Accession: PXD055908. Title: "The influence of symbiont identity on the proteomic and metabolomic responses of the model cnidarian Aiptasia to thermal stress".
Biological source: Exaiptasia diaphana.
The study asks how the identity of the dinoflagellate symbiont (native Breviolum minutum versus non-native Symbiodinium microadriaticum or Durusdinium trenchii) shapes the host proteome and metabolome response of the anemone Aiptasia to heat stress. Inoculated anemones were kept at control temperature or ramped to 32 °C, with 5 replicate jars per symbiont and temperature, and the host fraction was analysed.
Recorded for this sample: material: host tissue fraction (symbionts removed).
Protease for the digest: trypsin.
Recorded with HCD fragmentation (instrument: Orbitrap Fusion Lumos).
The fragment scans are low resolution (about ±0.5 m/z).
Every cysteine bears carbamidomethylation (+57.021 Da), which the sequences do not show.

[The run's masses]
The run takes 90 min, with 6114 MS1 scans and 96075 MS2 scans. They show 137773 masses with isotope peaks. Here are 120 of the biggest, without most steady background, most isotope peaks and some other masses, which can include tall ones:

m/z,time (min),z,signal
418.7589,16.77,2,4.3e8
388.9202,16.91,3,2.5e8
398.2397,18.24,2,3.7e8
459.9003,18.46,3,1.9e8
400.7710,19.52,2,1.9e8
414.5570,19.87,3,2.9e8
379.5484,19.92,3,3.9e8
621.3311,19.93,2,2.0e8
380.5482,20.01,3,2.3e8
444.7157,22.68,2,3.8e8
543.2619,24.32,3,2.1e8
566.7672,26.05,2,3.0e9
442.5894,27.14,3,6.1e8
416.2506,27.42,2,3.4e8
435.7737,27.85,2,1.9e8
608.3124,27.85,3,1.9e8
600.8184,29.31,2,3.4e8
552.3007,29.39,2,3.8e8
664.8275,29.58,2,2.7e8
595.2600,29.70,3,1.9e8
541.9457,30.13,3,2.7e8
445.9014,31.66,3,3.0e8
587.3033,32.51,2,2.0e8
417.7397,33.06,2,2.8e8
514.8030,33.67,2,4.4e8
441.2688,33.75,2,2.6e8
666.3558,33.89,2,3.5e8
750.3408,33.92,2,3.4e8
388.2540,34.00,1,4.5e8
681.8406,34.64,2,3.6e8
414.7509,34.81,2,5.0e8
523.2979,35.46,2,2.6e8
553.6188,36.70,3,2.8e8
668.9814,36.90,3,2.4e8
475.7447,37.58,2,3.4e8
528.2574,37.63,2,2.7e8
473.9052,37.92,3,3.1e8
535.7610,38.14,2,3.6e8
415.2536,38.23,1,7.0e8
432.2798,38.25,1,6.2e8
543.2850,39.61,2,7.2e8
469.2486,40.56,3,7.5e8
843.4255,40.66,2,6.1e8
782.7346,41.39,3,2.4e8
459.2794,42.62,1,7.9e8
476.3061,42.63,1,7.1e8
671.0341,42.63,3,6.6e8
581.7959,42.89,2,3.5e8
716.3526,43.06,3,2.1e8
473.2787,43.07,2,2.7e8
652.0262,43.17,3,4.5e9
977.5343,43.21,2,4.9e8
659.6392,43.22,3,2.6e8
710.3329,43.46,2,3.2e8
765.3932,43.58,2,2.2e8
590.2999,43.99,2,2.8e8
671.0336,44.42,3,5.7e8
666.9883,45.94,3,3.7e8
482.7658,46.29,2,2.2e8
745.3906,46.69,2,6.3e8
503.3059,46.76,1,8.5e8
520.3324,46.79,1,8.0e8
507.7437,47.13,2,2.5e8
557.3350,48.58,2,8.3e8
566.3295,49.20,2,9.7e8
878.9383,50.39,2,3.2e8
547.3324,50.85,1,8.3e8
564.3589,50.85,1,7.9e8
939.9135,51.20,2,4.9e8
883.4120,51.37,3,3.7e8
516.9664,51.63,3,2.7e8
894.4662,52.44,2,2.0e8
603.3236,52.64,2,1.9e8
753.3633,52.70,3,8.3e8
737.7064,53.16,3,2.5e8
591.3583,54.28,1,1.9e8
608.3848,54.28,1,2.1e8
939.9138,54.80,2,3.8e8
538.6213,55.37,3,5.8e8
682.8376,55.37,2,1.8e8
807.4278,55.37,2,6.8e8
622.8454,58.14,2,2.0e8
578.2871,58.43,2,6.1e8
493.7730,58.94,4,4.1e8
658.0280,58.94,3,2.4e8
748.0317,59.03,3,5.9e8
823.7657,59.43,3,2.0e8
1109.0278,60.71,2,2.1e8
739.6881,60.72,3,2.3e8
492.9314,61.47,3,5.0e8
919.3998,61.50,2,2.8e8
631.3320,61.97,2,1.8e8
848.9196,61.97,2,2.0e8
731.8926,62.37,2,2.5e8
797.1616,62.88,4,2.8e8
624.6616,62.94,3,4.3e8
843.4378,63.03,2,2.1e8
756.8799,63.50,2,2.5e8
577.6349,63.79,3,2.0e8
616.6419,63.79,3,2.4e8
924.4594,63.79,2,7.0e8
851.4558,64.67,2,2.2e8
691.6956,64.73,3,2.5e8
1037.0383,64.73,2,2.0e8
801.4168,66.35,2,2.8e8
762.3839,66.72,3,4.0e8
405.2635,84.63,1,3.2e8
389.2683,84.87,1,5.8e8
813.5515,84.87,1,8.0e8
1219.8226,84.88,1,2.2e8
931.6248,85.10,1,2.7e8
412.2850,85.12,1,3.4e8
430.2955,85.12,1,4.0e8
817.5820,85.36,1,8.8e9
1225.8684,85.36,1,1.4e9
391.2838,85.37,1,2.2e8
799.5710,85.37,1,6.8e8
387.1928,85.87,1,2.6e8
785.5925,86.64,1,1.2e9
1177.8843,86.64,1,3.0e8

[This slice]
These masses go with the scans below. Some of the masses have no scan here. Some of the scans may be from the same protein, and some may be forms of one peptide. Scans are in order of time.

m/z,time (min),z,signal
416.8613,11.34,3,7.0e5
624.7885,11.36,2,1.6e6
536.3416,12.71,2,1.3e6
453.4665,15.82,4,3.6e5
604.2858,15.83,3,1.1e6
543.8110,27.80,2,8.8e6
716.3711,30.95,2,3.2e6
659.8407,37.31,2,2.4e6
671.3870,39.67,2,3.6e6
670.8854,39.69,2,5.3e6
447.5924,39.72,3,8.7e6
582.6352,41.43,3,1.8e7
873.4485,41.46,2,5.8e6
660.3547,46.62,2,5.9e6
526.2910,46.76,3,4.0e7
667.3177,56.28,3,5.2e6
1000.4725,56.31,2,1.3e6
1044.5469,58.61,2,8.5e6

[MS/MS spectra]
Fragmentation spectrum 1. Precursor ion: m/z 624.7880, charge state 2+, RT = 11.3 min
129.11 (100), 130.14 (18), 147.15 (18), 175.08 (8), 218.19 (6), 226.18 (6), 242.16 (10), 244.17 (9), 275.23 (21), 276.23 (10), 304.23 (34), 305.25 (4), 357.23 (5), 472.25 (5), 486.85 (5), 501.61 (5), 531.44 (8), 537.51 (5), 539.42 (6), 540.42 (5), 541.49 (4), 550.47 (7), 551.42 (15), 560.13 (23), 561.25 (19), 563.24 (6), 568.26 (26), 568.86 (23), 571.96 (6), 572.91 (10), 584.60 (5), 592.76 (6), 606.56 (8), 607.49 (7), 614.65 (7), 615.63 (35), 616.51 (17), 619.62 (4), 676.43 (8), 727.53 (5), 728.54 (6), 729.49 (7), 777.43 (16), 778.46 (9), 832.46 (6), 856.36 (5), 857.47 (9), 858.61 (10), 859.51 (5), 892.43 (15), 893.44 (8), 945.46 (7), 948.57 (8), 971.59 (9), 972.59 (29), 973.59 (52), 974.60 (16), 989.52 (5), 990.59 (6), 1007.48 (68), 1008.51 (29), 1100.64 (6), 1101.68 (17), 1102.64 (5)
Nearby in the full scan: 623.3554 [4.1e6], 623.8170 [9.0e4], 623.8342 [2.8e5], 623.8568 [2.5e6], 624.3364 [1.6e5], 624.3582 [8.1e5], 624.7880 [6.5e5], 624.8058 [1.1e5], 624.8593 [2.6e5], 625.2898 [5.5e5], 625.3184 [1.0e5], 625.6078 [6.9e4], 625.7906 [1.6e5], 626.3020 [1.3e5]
Peptide: IKDDTDAADER - very high
Source protein: Tropomyosin (A0A913XRC7)
Assigned peaks: {"y1": 175.08, "b2": 242.16, "y2": 304.23, "b3": 357.23, "y10++": 568.26, "parent-H2O++": 615.63, "y6": 676.43, "y7": 777.43, "y7 isotope": 778.46, "y8": 892.43, "y8 isotope": 893.44, "b9": 945.46, "y9-H2O": 989.52, "y9": 1007.48, "y9 isotope": 1008.51}

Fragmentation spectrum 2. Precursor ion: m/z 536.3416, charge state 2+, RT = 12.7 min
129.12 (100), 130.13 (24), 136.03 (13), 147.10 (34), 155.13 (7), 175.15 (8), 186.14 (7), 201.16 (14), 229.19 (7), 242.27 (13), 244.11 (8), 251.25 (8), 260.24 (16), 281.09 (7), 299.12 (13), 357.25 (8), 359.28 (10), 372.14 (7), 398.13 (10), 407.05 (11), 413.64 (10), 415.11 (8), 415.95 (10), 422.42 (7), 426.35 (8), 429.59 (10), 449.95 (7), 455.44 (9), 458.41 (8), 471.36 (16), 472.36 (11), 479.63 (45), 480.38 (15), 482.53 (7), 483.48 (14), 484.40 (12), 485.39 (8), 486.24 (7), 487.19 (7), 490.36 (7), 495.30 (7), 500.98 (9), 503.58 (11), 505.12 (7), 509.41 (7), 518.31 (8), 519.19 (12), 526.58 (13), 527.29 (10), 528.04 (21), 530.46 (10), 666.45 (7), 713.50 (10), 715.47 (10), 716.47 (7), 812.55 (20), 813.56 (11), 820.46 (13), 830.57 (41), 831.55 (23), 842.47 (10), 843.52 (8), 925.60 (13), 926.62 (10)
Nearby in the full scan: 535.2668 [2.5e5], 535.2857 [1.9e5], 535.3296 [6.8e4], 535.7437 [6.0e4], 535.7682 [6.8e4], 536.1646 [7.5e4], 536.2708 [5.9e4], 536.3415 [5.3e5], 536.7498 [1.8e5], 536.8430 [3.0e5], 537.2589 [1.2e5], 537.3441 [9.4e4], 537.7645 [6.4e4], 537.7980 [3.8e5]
Peptide: LKDKEVVLK - high
Source protein: Tropomyosin (A0A913XRC7)
Assigned peaks: {"y1-H2O": 129.12, "y1": 147.10, "b2": 242.27, "y2": 260.24, "b3": 357.25, "y3": 359.28, "y7++": 415.95, "y4": 458.41, "y8++": 479.63, "parent-H2O++": 527.29, "b6": 713.50, "y6": 715.47, "b7": 812.55, "y7": 830.57, "y7 isotope": 831.55, "b8": 925.60, "b8 isotope": 926.62}

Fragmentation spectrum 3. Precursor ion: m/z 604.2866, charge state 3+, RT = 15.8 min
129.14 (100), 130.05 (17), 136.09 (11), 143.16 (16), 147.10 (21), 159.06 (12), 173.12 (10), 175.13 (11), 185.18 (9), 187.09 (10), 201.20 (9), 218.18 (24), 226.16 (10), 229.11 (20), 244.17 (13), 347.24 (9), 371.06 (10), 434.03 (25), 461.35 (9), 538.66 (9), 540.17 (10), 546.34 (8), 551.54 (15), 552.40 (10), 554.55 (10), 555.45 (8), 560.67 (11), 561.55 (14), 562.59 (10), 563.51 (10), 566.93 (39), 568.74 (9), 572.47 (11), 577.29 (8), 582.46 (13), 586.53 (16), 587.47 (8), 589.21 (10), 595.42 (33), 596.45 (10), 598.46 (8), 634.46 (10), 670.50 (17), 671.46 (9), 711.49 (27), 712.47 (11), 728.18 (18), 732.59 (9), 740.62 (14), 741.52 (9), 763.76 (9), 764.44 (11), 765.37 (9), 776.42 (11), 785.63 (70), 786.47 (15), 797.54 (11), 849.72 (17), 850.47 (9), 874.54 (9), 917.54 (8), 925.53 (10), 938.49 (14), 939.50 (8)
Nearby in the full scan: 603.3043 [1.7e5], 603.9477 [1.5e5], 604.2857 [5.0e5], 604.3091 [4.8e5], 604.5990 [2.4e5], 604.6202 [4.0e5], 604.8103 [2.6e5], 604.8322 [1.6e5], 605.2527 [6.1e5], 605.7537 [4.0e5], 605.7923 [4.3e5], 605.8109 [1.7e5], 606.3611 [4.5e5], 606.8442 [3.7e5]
Peptide: IKDDTDAADERAYEAK - very high
Source protein: Tropomyosin (A0A913XRC7)
Assigned peaks: {"y1-H2O": 129.14, "imm(Y)": 136.09, "y1": 147.10, "y2": 218.18, "y3": 347.24, "y15+++": 566.93, "parent-H2O+++": 598.46, "y12++": 670.50, "y14++": 785.63, "b14++": 797.54, "y15++": 849.72}

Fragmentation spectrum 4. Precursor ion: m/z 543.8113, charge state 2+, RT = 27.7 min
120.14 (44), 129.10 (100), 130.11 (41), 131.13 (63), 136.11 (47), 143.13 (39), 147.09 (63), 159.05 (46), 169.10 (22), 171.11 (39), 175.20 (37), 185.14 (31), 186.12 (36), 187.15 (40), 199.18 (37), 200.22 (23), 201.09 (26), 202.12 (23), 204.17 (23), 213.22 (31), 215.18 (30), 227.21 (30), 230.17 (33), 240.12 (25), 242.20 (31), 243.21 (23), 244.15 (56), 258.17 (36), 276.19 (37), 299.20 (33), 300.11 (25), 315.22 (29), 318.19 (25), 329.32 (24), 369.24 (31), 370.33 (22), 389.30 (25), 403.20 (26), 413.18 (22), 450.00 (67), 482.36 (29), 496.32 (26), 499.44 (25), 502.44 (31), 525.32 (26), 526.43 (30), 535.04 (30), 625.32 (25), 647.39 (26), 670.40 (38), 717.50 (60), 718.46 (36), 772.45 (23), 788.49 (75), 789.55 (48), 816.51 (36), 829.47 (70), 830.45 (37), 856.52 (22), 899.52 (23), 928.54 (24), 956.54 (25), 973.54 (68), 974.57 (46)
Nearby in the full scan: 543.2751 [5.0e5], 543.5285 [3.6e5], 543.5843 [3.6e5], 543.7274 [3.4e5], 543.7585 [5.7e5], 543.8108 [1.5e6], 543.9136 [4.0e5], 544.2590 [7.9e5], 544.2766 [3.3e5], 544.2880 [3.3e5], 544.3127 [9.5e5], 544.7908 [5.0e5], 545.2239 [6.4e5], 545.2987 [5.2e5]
Peptide: LGQASQLLEK - very high
Source protein: Malate synthase (A0A913XKK7)
Assigned peaks: {"y1-H2O": 129.10, "a2": 143.13, "y1": 147.09, "b2": 171.11, "y2": 276.19, "b3": 299.20, "y3": 389.30, "y4": 502.44, "parent-H2O++": 535.04, "y6": 717.50, "y6 isotope": 718.46, "y7": 788.49, "y7 isotope": 789.55, "y8-NH3": 899.52, "y9-NH3": 956.54, "y9": 973.54, "y9 isotope": 974.57}

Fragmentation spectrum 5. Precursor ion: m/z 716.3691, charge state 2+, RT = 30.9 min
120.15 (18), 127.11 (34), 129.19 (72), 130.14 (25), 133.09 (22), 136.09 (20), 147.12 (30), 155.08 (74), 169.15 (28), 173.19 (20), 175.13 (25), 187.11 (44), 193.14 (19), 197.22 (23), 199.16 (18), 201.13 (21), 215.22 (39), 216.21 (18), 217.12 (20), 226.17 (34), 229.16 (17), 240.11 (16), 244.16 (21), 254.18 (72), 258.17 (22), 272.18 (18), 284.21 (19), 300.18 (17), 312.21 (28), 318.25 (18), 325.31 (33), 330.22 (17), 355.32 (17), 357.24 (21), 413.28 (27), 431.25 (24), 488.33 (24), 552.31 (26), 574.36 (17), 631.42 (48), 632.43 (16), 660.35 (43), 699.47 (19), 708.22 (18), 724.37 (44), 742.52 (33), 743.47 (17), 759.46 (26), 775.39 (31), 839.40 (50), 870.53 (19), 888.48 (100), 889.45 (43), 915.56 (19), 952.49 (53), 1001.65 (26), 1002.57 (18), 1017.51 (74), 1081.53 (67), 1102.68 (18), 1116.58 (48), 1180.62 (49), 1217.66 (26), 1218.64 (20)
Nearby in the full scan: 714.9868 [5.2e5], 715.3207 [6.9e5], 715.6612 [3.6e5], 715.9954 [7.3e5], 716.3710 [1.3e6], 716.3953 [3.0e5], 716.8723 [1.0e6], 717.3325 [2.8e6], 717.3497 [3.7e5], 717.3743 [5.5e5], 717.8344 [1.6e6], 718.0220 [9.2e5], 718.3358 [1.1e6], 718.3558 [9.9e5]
Peptide: LTDTLEQGAEQVK - very high
Source protein: Tropomyosin (A0A913XRC7)
Assigned peaks: {"y1-H2O": 129.19, "y1": 147.12, "a2": 187.11, "b2-H2O": 197.22, "b2": 215.22, "y2-NH3": 229.16, "b3-H2O": 312.21, "b3": 330.22, "y3-NH3": 357.24, "b4-H2O": 413.28, "b4": 431.25, "y5": 574.36, "y6": 631.42, "y6 isotope": 632.43, "parent-NH3++": 708.22, "y7": 759.46, "y8-H2O": 870.53, "y8": 888.48, "y8 isotope": 889.45, "y9": 1001.65, "y9 isotope": 1002.57, "y10": 1102.68, "y11": 1217.66, "y11 isotope": 1218.64}

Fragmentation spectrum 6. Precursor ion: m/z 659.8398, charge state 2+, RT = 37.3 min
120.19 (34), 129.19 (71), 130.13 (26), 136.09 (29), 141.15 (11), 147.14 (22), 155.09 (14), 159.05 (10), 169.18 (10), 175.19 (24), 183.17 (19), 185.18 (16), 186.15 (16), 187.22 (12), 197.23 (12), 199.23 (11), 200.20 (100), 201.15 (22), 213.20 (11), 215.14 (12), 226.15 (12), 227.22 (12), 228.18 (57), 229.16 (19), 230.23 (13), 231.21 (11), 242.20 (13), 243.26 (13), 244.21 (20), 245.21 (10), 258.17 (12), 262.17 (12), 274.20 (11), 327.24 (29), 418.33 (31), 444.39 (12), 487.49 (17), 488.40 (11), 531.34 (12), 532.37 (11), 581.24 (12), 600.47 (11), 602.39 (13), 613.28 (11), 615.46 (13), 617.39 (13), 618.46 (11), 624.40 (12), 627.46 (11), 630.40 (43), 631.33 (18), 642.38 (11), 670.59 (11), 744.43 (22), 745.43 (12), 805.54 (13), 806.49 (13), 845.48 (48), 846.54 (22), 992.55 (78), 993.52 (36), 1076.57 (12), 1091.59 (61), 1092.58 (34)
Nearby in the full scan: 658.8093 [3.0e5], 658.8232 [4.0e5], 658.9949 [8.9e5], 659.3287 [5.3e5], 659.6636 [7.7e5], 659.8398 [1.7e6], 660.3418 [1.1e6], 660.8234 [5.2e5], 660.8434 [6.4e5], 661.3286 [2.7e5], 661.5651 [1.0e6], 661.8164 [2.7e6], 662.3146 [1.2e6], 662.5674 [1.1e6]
Peptide: NIVFTNPDGSVR - very high
Source protein: Malate synthase (A0A913XKK7)
Assigned peaks: {"imm(F)": 120.19, "y1": 175.19, "a2": 200.20, "b2": 228.18, "y2": 274.20, "b3": 327.24, "y4": 418.33, "y6": 630.40, "y6 isotope": 631.33, "y7": 744.43, "y7 isotope": 745.43, "y8": 845.48, "y8 isotope": 846.54, "y9": 992.55, "y9 isotope": 993.52, "y10": 1091.59, "y10 isotope": 1092.58}

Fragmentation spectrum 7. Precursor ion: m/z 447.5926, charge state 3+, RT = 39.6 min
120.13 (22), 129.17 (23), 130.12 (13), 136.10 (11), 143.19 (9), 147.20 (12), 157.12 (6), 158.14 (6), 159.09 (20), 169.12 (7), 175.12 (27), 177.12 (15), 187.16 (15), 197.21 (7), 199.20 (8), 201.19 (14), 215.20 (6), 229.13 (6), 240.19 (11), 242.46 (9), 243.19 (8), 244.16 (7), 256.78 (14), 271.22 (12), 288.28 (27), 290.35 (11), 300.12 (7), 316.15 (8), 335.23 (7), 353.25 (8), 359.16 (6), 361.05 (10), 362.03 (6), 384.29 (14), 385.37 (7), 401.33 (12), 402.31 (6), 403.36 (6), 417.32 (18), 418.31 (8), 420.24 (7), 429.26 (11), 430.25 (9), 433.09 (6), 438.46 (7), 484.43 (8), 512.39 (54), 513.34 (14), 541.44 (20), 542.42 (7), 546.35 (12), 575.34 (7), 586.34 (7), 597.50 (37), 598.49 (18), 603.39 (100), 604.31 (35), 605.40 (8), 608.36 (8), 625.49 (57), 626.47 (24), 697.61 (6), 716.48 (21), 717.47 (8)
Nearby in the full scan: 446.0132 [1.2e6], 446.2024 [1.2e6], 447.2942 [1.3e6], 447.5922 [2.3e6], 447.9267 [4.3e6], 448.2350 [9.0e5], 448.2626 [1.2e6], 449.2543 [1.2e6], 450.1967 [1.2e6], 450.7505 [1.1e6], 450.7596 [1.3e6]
Peptide: NRLQLLGEELR - very high
Source protein: Tropomyosin (A0A913XRC7)
Assigned peaks: {"b2++": 136.10, "y1": 175.12, "a2": 243.19, "b4++": 256.78, "b2": 271.22, "y2": 288.28, "b3": 384.29, "y3": 417.32, "b4": 512.39, "b4 isotope": 513.34, "y4": 546.35, "y5-NH3": 586.34, "y5": 603.39, "y5 isotope": 604.31, "b5": 625.49, "b5 isotope": 626.47, "y6": 716.48, "y6 isotope": 717.47}

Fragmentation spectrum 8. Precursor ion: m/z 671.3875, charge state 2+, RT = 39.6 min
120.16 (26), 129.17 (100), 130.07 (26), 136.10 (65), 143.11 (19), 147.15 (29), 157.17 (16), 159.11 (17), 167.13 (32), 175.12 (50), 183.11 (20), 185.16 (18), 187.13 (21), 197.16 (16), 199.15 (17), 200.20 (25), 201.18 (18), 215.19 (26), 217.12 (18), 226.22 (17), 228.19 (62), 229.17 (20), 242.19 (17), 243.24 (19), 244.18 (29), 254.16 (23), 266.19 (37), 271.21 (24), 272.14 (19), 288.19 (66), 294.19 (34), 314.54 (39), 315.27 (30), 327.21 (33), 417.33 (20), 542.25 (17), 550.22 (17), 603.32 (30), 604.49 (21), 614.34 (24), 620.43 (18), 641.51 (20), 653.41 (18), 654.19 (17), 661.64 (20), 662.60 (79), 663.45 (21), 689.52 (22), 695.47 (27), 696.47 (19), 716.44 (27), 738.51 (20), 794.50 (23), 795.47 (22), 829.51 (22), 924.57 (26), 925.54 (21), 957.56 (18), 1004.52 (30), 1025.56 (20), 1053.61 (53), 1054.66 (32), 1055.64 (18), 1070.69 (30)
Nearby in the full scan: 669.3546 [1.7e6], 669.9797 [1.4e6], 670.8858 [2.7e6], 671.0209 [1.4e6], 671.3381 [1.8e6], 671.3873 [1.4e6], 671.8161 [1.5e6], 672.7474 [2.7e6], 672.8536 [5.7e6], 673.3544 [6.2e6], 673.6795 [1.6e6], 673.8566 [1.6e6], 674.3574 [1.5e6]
Peptide: NRLQLLGEELR via the M+1 peak - very high
Source protein: Tropomyosin (A0A913XRC7)
Assigned peaks: {"y1-H2O": 157.17, "y1": 175.12, "a2": 243.24, "b2-NH3": 254.16, "b2": 271.21, "y2": 288.19, "y3": 417.33, "y5": 603.32, "y6": 716.44, "b6": 738.51, "y7": 829.51, "b8": 924.57, "y8": 957.56, "b9": 1053.61, "b9 isotope": 1054.66, "y9": 1070.69}

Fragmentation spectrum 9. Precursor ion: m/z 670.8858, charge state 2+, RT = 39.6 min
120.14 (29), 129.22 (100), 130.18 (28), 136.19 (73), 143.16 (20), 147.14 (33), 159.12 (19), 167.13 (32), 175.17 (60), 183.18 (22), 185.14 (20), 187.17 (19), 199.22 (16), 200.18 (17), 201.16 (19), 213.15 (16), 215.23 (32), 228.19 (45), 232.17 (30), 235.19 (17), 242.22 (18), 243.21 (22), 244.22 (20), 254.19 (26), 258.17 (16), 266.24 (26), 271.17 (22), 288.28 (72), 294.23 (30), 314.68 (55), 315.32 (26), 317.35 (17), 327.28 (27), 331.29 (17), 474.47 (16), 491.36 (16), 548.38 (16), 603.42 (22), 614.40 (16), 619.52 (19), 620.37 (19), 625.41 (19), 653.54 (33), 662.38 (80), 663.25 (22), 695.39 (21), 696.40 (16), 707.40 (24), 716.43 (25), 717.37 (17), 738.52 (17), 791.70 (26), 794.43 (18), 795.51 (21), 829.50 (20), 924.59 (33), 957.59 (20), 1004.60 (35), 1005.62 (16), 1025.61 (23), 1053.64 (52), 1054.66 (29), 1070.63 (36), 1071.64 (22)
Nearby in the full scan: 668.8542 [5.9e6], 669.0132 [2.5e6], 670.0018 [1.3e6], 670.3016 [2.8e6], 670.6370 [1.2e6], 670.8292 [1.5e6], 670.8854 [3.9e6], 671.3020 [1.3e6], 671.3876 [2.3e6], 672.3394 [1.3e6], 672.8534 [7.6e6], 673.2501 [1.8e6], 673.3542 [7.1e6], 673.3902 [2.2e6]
The same neutral mass as scan 7, at another charge and at about the same time. The peaks in common include scan 7's b2, b5, y1, y2, y5 and y6.
Peptide: NRLQLLGEELR - very high
Source protein: Tropomyosin (A0A913XRC7)
Assigned peaks: {"y1": 175.17, "a2": 243.21, "b2-NH3": 254.19, "b2": 271.17, "y2": 288.28, "y5": 603.42, "b5": 625.41, "y6": 716.43, "b6": 738.52, "b7": 795.51, "y7": 829.50, "b8": 924.59, "y8": 957.59, "a9": 1025.61, "b9": 1053.64, "b9 isotope": 1054.66, "y9": 1070.63, "y9 isotope": 1071.64}

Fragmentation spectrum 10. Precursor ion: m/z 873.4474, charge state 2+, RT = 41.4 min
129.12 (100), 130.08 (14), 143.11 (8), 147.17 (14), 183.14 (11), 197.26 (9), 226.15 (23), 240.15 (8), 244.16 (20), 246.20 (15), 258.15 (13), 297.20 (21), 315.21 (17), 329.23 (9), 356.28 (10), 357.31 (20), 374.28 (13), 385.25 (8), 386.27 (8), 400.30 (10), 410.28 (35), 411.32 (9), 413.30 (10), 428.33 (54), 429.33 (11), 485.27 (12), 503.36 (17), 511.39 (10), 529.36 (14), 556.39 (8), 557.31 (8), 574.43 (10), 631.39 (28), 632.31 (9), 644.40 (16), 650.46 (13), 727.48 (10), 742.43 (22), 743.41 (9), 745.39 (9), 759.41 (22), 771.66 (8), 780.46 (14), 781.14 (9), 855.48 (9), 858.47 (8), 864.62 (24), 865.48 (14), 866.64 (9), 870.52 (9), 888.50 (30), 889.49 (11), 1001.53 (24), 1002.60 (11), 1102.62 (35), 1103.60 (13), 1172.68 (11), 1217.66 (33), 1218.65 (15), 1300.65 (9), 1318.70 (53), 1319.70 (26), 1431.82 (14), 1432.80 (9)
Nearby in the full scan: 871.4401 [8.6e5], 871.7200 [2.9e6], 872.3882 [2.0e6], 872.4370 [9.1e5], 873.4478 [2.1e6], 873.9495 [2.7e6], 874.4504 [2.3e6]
Relative to scan 5, this peptide measures about 314.16 Da heavier. Recurring here: that scan's y1, y5, y6, y7, y8, y9, y10 and y11. Shifted by that mass: scan 5's b2 to 529.36 (b5 here), b3 to 644.40 (b6 here), b4 to 745.39 (b7 here).
Peptide: ADKLTDTLEQGAEQVK - very high
Source protein: Tropomyosin (A0A913XRC7)
Assigned peaks: {"y1-H2O": 129.12, "y1": 147.17, "y2": 246.20, "b3-H2O": 297.20, "b3": 315.21, "y3-H2O": 356.28, "y3-NH3": 357.31, "y3": 374.28, "a4": 400.30, "b4-H2O": 410.28, "b4": 428.33, "b4 isotope": 429.33, "y4": 503.36, "b5-H2O": 511.39, "b5": 529.36, "y5-H2O": 556.39, "y5": 574.43, "y6": 631.39, "y6 isotope": 632.31, "b6": 644.40, "b7-H2O": 727.48, "y7-NH3": 742.43, "y7-NH3 isotope": 743.41, "b7": 745.39, "y7": 759.41, "y14-H2O++": 771.66, "y14++": 780.46, "b8": 858.47, "parent-H2O++": 864.62, "y8-H2O": 870.52, "y8": 888.50, "y8 isotope": 889.49, "y9": 1001.53, "y9 isotope": 1002.60, "y10": 1102.62, "y10 isotope": 1103.60, "b11": 1172.68, "y11": 1217.66, "y11 isotope": 1218.65, "y12-H2O": 1300.65, "y12": 1318.70, "y12 isotope": 1319.70, "y13": 1431.82, "y13 isotope": 1432.80}

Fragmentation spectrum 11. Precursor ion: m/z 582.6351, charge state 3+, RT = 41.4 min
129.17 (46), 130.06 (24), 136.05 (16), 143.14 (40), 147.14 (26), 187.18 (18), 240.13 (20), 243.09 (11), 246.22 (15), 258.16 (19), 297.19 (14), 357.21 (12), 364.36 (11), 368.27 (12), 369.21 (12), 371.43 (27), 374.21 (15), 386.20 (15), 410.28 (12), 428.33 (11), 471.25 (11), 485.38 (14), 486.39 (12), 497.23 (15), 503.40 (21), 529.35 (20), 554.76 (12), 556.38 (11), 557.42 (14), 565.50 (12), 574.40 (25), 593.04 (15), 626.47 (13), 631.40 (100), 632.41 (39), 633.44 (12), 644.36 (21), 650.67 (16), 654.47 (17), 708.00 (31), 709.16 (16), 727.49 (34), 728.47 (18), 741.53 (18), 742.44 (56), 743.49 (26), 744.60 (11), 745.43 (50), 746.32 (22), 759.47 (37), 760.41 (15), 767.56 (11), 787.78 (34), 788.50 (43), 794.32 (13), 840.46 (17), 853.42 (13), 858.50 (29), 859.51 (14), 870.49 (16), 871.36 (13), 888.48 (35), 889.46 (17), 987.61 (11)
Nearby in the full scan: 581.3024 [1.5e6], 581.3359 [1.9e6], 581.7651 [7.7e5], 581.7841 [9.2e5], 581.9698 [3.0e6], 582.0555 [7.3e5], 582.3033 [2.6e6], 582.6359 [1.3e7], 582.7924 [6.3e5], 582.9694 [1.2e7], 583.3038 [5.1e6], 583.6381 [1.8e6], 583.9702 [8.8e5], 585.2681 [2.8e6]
Same neutral mass as scan 10, at another charge and at about the same time. The peaks in common include that scan's y1, y2, y3, y4, y5, y6, y7 and y8.
Peptide: ADKLTDTLEQGAEQVK - very high
Source protein: Tropomyosin (A0A913XRC7)
Assigned peaks: {"y1-H2O": 129.17, "y1": 147.14, "b2": 187.18, "y2": 246.22, "b3-H2O": 297.19, "y3": 374.21, "b4-H2O": 410.28, "b4": 428.33, "b9-H2O++ or y4-H2O": 485.38, "y4": 503.40, "b5": 529.35, "y5-H2O": 556.38, "y5": 574.40, "y6": 631.40, "y6 isotope": 632.41, "b6": 644.36, "b7-H2O": 727.49, "b7-H2O isotope": 728.47, "b7": 745.43, "b7 isotope": 746.32, "y7": 759.47, "y7 isotope": 760.41, "b8-H2O": 840.46, "b8": 858.50, "b8 isotope": 859.51, "y8": 888.48, "y8 isotope": 889.46, "b9": 987.61}

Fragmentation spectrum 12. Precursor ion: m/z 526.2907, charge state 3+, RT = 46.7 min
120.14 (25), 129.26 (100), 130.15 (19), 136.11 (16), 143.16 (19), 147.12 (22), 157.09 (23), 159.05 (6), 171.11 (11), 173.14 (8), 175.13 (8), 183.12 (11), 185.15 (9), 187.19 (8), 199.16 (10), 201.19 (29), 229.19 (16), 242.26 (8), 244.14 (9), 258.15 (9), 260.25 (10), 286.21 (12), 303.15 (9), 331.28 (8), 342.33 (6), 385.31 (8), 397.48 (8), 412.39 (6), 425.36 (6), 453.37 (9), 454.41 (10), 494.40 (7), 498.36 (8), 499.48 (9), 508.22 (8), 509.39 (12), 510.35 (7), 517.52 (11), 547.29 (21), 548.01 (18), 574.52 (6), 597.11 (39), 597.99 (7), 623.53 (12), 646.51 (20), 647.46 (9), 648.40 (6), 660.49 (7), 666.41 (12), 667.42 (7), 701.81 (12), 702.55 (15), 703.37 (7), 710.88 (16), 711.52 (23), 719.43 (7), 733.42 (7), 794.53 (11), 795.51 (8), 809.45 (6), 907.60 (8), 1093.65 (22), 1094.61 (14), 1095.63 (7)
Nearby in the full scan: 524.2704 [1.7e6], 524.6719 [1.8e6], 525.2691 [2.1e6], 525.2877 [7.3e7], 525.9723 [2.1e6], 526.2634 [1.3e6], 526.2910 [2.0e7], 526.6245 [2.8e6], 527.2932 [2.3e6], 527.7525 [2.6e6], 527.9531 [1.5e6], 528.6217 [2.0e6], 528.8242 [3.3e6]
Peptide: GVEVVGELKNEYLK - very high
Source protein: Malate synthase (A0A913XKK7)
Assigned peaks: {"a2 or y1-H2O": 129.26, "imm(Y)": 136.11, "y1": 147.12, "b2": 157.09, "y2-H2O": 242.26, "a3": 258.15, "y2": 260.25, "b3": 286.21, "b4": 385.31, "y7++": 454.41, "y9++": 547.29, "y10++": 597.11, "y11++": 646.51, "y5": 666.41, "y12++": 710.88, "y6": 794.53, "y7": 907.60, "y9": 1093.65, "y9 isotope": 1094.61}

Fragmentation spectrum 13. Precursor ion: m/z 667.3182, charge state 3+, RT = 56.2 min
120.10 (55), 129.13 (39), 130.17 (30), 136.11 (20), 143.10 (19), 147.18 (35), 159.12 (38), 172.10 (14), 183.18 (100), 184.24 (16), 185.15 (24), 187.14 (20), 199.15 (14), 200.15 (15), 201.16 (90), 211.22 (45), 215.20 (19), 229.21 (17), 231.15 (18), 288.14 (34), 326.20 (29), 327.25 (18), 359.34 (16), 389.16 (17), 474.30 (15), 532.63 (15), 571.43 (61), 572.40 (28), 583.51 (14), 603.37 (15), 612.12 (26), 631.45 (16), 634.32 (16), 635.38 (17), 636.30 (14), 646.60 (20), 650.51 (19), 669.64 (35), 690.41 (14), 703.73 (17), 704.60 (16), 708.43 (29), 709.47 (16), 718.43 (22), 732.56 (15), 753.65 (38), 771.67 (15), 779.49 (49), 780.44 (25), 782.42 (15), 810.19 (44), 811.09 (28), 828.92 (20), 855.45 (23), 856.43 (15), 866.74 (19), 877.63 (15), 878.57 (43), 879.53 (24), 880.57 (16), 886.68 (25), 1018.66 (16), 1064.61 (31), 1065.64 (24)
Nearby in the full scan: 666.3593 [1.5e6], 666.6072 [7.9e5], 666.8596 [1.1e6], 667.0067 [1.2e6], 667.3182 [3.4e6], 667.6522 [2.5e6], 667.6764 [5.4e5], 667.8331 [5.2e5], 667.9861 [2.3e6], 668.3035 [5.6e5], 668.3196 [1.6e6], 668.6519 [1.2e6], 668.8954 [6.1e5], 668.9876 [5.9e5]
Peptide: EVDDGFDGTWVAHPDLVK - very high
Source protein: Malate synthase (A0A913XKK7)
Assigned peaks: {"imm(F)": 120.10, "y1-H2O": 129.13, "y1": 147.18, "imm(W)": 159.12, "a2": 201.16, "b2-H2O": 211.22, "b2 or y2-NH3": 229.21, "b3-H2O": 326.20, "y3": 359.34, "y4": 474.30, "y5": 571.43, "y5 isotope": 572.40, "y10++": 583.51, "y11++": 612.12, "y12++": 669.64, "y6-H2O": 690.41, "y6": 708.43, "y6 isotope": 709.47, "y14++": 771.67, "y7": 779.49, "y7 isotope": 780.44, "y15++": 828.92, "y8": 878.57, "y8 isotope": 879.53, "y16++": 886.68, "y9": 1064.61, "y9 isotope": 1065.64}

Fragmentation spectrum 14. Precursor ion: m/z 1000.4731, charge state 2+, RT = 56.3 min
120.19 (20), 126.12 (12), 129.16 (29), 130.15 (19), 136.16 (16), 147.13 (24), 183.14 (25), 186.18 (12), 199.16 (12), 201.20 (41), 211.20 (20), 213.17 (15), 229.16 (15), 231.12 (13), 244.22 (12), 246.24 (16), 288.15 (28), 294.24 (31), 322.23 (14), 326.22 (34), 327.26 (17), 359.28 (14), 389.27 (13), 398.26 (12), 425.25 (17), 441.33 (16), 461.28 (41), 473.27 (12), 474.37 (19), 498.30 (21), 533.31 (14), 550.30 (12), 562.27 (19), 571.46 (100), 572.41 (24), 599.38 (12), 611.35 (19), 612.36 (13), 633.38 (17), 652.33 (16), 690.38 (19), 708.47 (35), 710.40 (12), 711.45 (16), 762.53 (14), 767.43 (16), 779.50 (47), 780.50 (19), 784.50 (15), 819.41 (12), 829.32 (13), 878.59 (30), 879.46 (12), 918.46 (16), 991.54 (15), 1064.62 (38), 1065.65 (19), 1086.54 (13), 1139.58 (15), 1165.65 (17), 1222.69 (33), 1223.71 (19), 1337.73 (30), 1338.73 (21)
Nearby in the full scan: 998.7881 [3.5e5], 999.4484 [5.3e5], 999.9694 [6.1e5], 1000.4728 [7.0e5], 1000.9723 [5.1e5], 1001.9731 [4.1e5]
The same neutral mass as scan 13, in a different charge state and at about the same time. The peaks in common include scan 13's y1, y3, y4, y5, y6, y7, y8 and y9.
Peptide: EVDDGFDGTWVAHPDLVK - very high
Source protein: Malate synthase (A0A913XKK7)
Assigned peaks: {"imm(F)": 120.19, "y1-H2O": 129.16, "y1": 147.13, "a2": 201.20, "b2-H2O": 211.20, "b2": 229.16, "y2": 246.24, "b3-H2O": 326.22, "y3": 359.28, "y4": 474.37, "b5-H2O": 498.30, "y5": 571.46, "y5 isotope": 572.41, "y6": 708.47, "y7-NH3 or y14-H2O++": 762.53, "y7": 779.50, "y7 isotope": 780.50, "y8": 878.59, "y8 isotope": 879.46, "b9-H2O or b17-H2O++": 918.46, "parent-H2O++": 991.54, "y9": 1064.62, "y9 isotope": 1065.65, "y10": 1165.65, "y11": 1222.69, "y11 isotope": 1223.71, "y12": 1337.73, "y12 isotope": 1338.73}

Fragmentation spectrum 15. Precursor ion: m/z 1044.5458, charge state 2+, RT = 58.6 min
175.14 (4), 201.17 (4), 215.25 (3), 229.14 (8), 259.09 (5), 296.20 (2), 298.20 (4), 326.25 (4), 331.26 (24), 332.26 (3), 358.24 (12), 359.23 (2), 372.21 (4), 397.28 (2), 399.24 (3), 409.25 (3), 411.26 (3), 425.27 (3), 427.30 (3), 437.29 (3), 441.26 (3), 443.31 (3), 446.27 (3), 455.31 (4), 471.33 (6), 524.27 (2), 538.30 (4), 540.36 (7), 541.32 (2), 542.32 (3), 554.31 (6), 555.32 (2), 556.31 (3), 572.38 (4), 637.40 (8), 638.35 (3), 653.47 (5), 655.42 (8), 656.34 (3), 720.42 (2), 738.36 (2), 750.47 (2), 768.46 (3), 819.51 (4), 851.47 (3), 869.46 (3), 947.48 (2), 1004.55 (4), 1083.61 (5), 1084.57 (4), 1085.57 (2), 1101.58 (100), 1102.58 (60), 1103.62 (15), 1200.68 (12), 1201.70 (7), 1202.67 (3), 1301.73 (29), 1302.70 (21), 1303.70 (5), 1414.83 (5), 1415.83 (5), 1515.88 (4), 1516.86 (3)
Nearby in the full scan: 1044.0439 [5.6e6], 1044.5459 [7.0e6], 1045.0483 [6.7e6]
Peptide: VEELTTITVPGGTITEDGVR via the M+1 peak - very high
Source protein: Malate synthase (A0A913XKK7)
Assigned peaks: {"y1": 175.14, "a2": 201.17, "b2": 229.14, "y3": 331.26, "b3": 358.24, "b3 isotope": 359.23, "a4": 443.31, "y4": 446.27, "b4": 471.33, "b5-H2O": 554.31, "b5": 572.38, "b6-H2O": 655.42, "b7-H2O": 768.46, "b8-H2O": 869.46, "y9": 947.48, "y10": 1004.55, "y11": 1101.58, "y11 isotope": 1102.58, "y12": 1200.68, "y12 isotope": 1201.70, "y13": 1301.73, "y13 isotope": 1302.70, "y14": 1414.83, "y14 isotope": 1415.83, "y15": 1515.88, "y15 isotope": 1516.86}

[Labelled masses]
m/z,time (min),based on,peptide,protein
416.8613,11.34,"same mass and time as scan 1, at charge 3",IKDDTDAADER,Tropomyosin (A0A913XRC7)
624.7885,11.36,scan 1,IKDDTDAADER,Tropomyosin (A0A913XRC7)
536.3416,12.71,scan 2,LKDKEVVLK,Tropomyosin (A0A913XRC7)
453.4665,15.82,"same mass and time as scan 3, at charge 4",IKDDTDAADERAYEAK,Tropomyosin (A0A913XRC7)
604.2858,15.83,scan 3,IKDDTDAADERAYEAK,Tropomyosin (A0A913XRC7)
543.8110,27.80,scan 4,LGQASQLLEK,Malate synthase (A0A913XKK7)
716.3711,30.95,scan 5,LTDTLEQGAEQVK,Tropomyosin (A0A913XRC7)
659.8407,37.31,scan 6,NIVFTNPDGSVR,Malate synthase (A0A913XKK7)
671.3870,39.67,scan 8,NRLQLLGEELR via the M+1 peak,Tropomyosin (A0A913XRC7)
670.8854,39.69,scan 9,NRLQLLGEELR,Tropomyosin (A0A913XRC7)
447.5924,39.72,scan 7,NRLQLLGEELR,Tropomyosin (A0A913XRC7)
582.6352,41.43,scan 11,ADKLTDTLEQGAEQVK,Tropomyosin (A0A913XRC7)
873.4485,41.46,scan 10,ADKLTDTLEQGAEQVK,Tropomyosin (A0A913XRC7)
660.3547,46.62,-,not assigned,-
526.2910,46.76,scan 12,GVEVVGELKNEYLK,Malate synthase (A0A913XKK7)
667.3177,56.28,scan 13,EVDDGFDGTWVAHPDLVK,Malate synthase (A0A913XKK7)
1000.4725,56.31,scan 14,EVDDGFDGTWVAHPDLVK,Malate synthase (A0A913XKK7)
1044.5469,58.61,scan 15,VEELTTITVPGGTITEDGVR via the M+1 peak,Malate synthase (A0A913XKK7)

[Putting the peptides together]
- Scans 1, 2, 3, 5, 7, 8, 9, 10 and 11: 6 peptides of Tropomyosin (A0A913XRC7). These scans cover residues 13-28, 50-60, 108-116 and 150-165 of its 246 residues.
- Scans 4, 6, 12, 13, 14 and 15: 5 peptides of Malate synthase (A0A913XKK7). These scans cover residues 8-21, 139-150, 353-370, 398-417 and 495-504 of its 530 residues.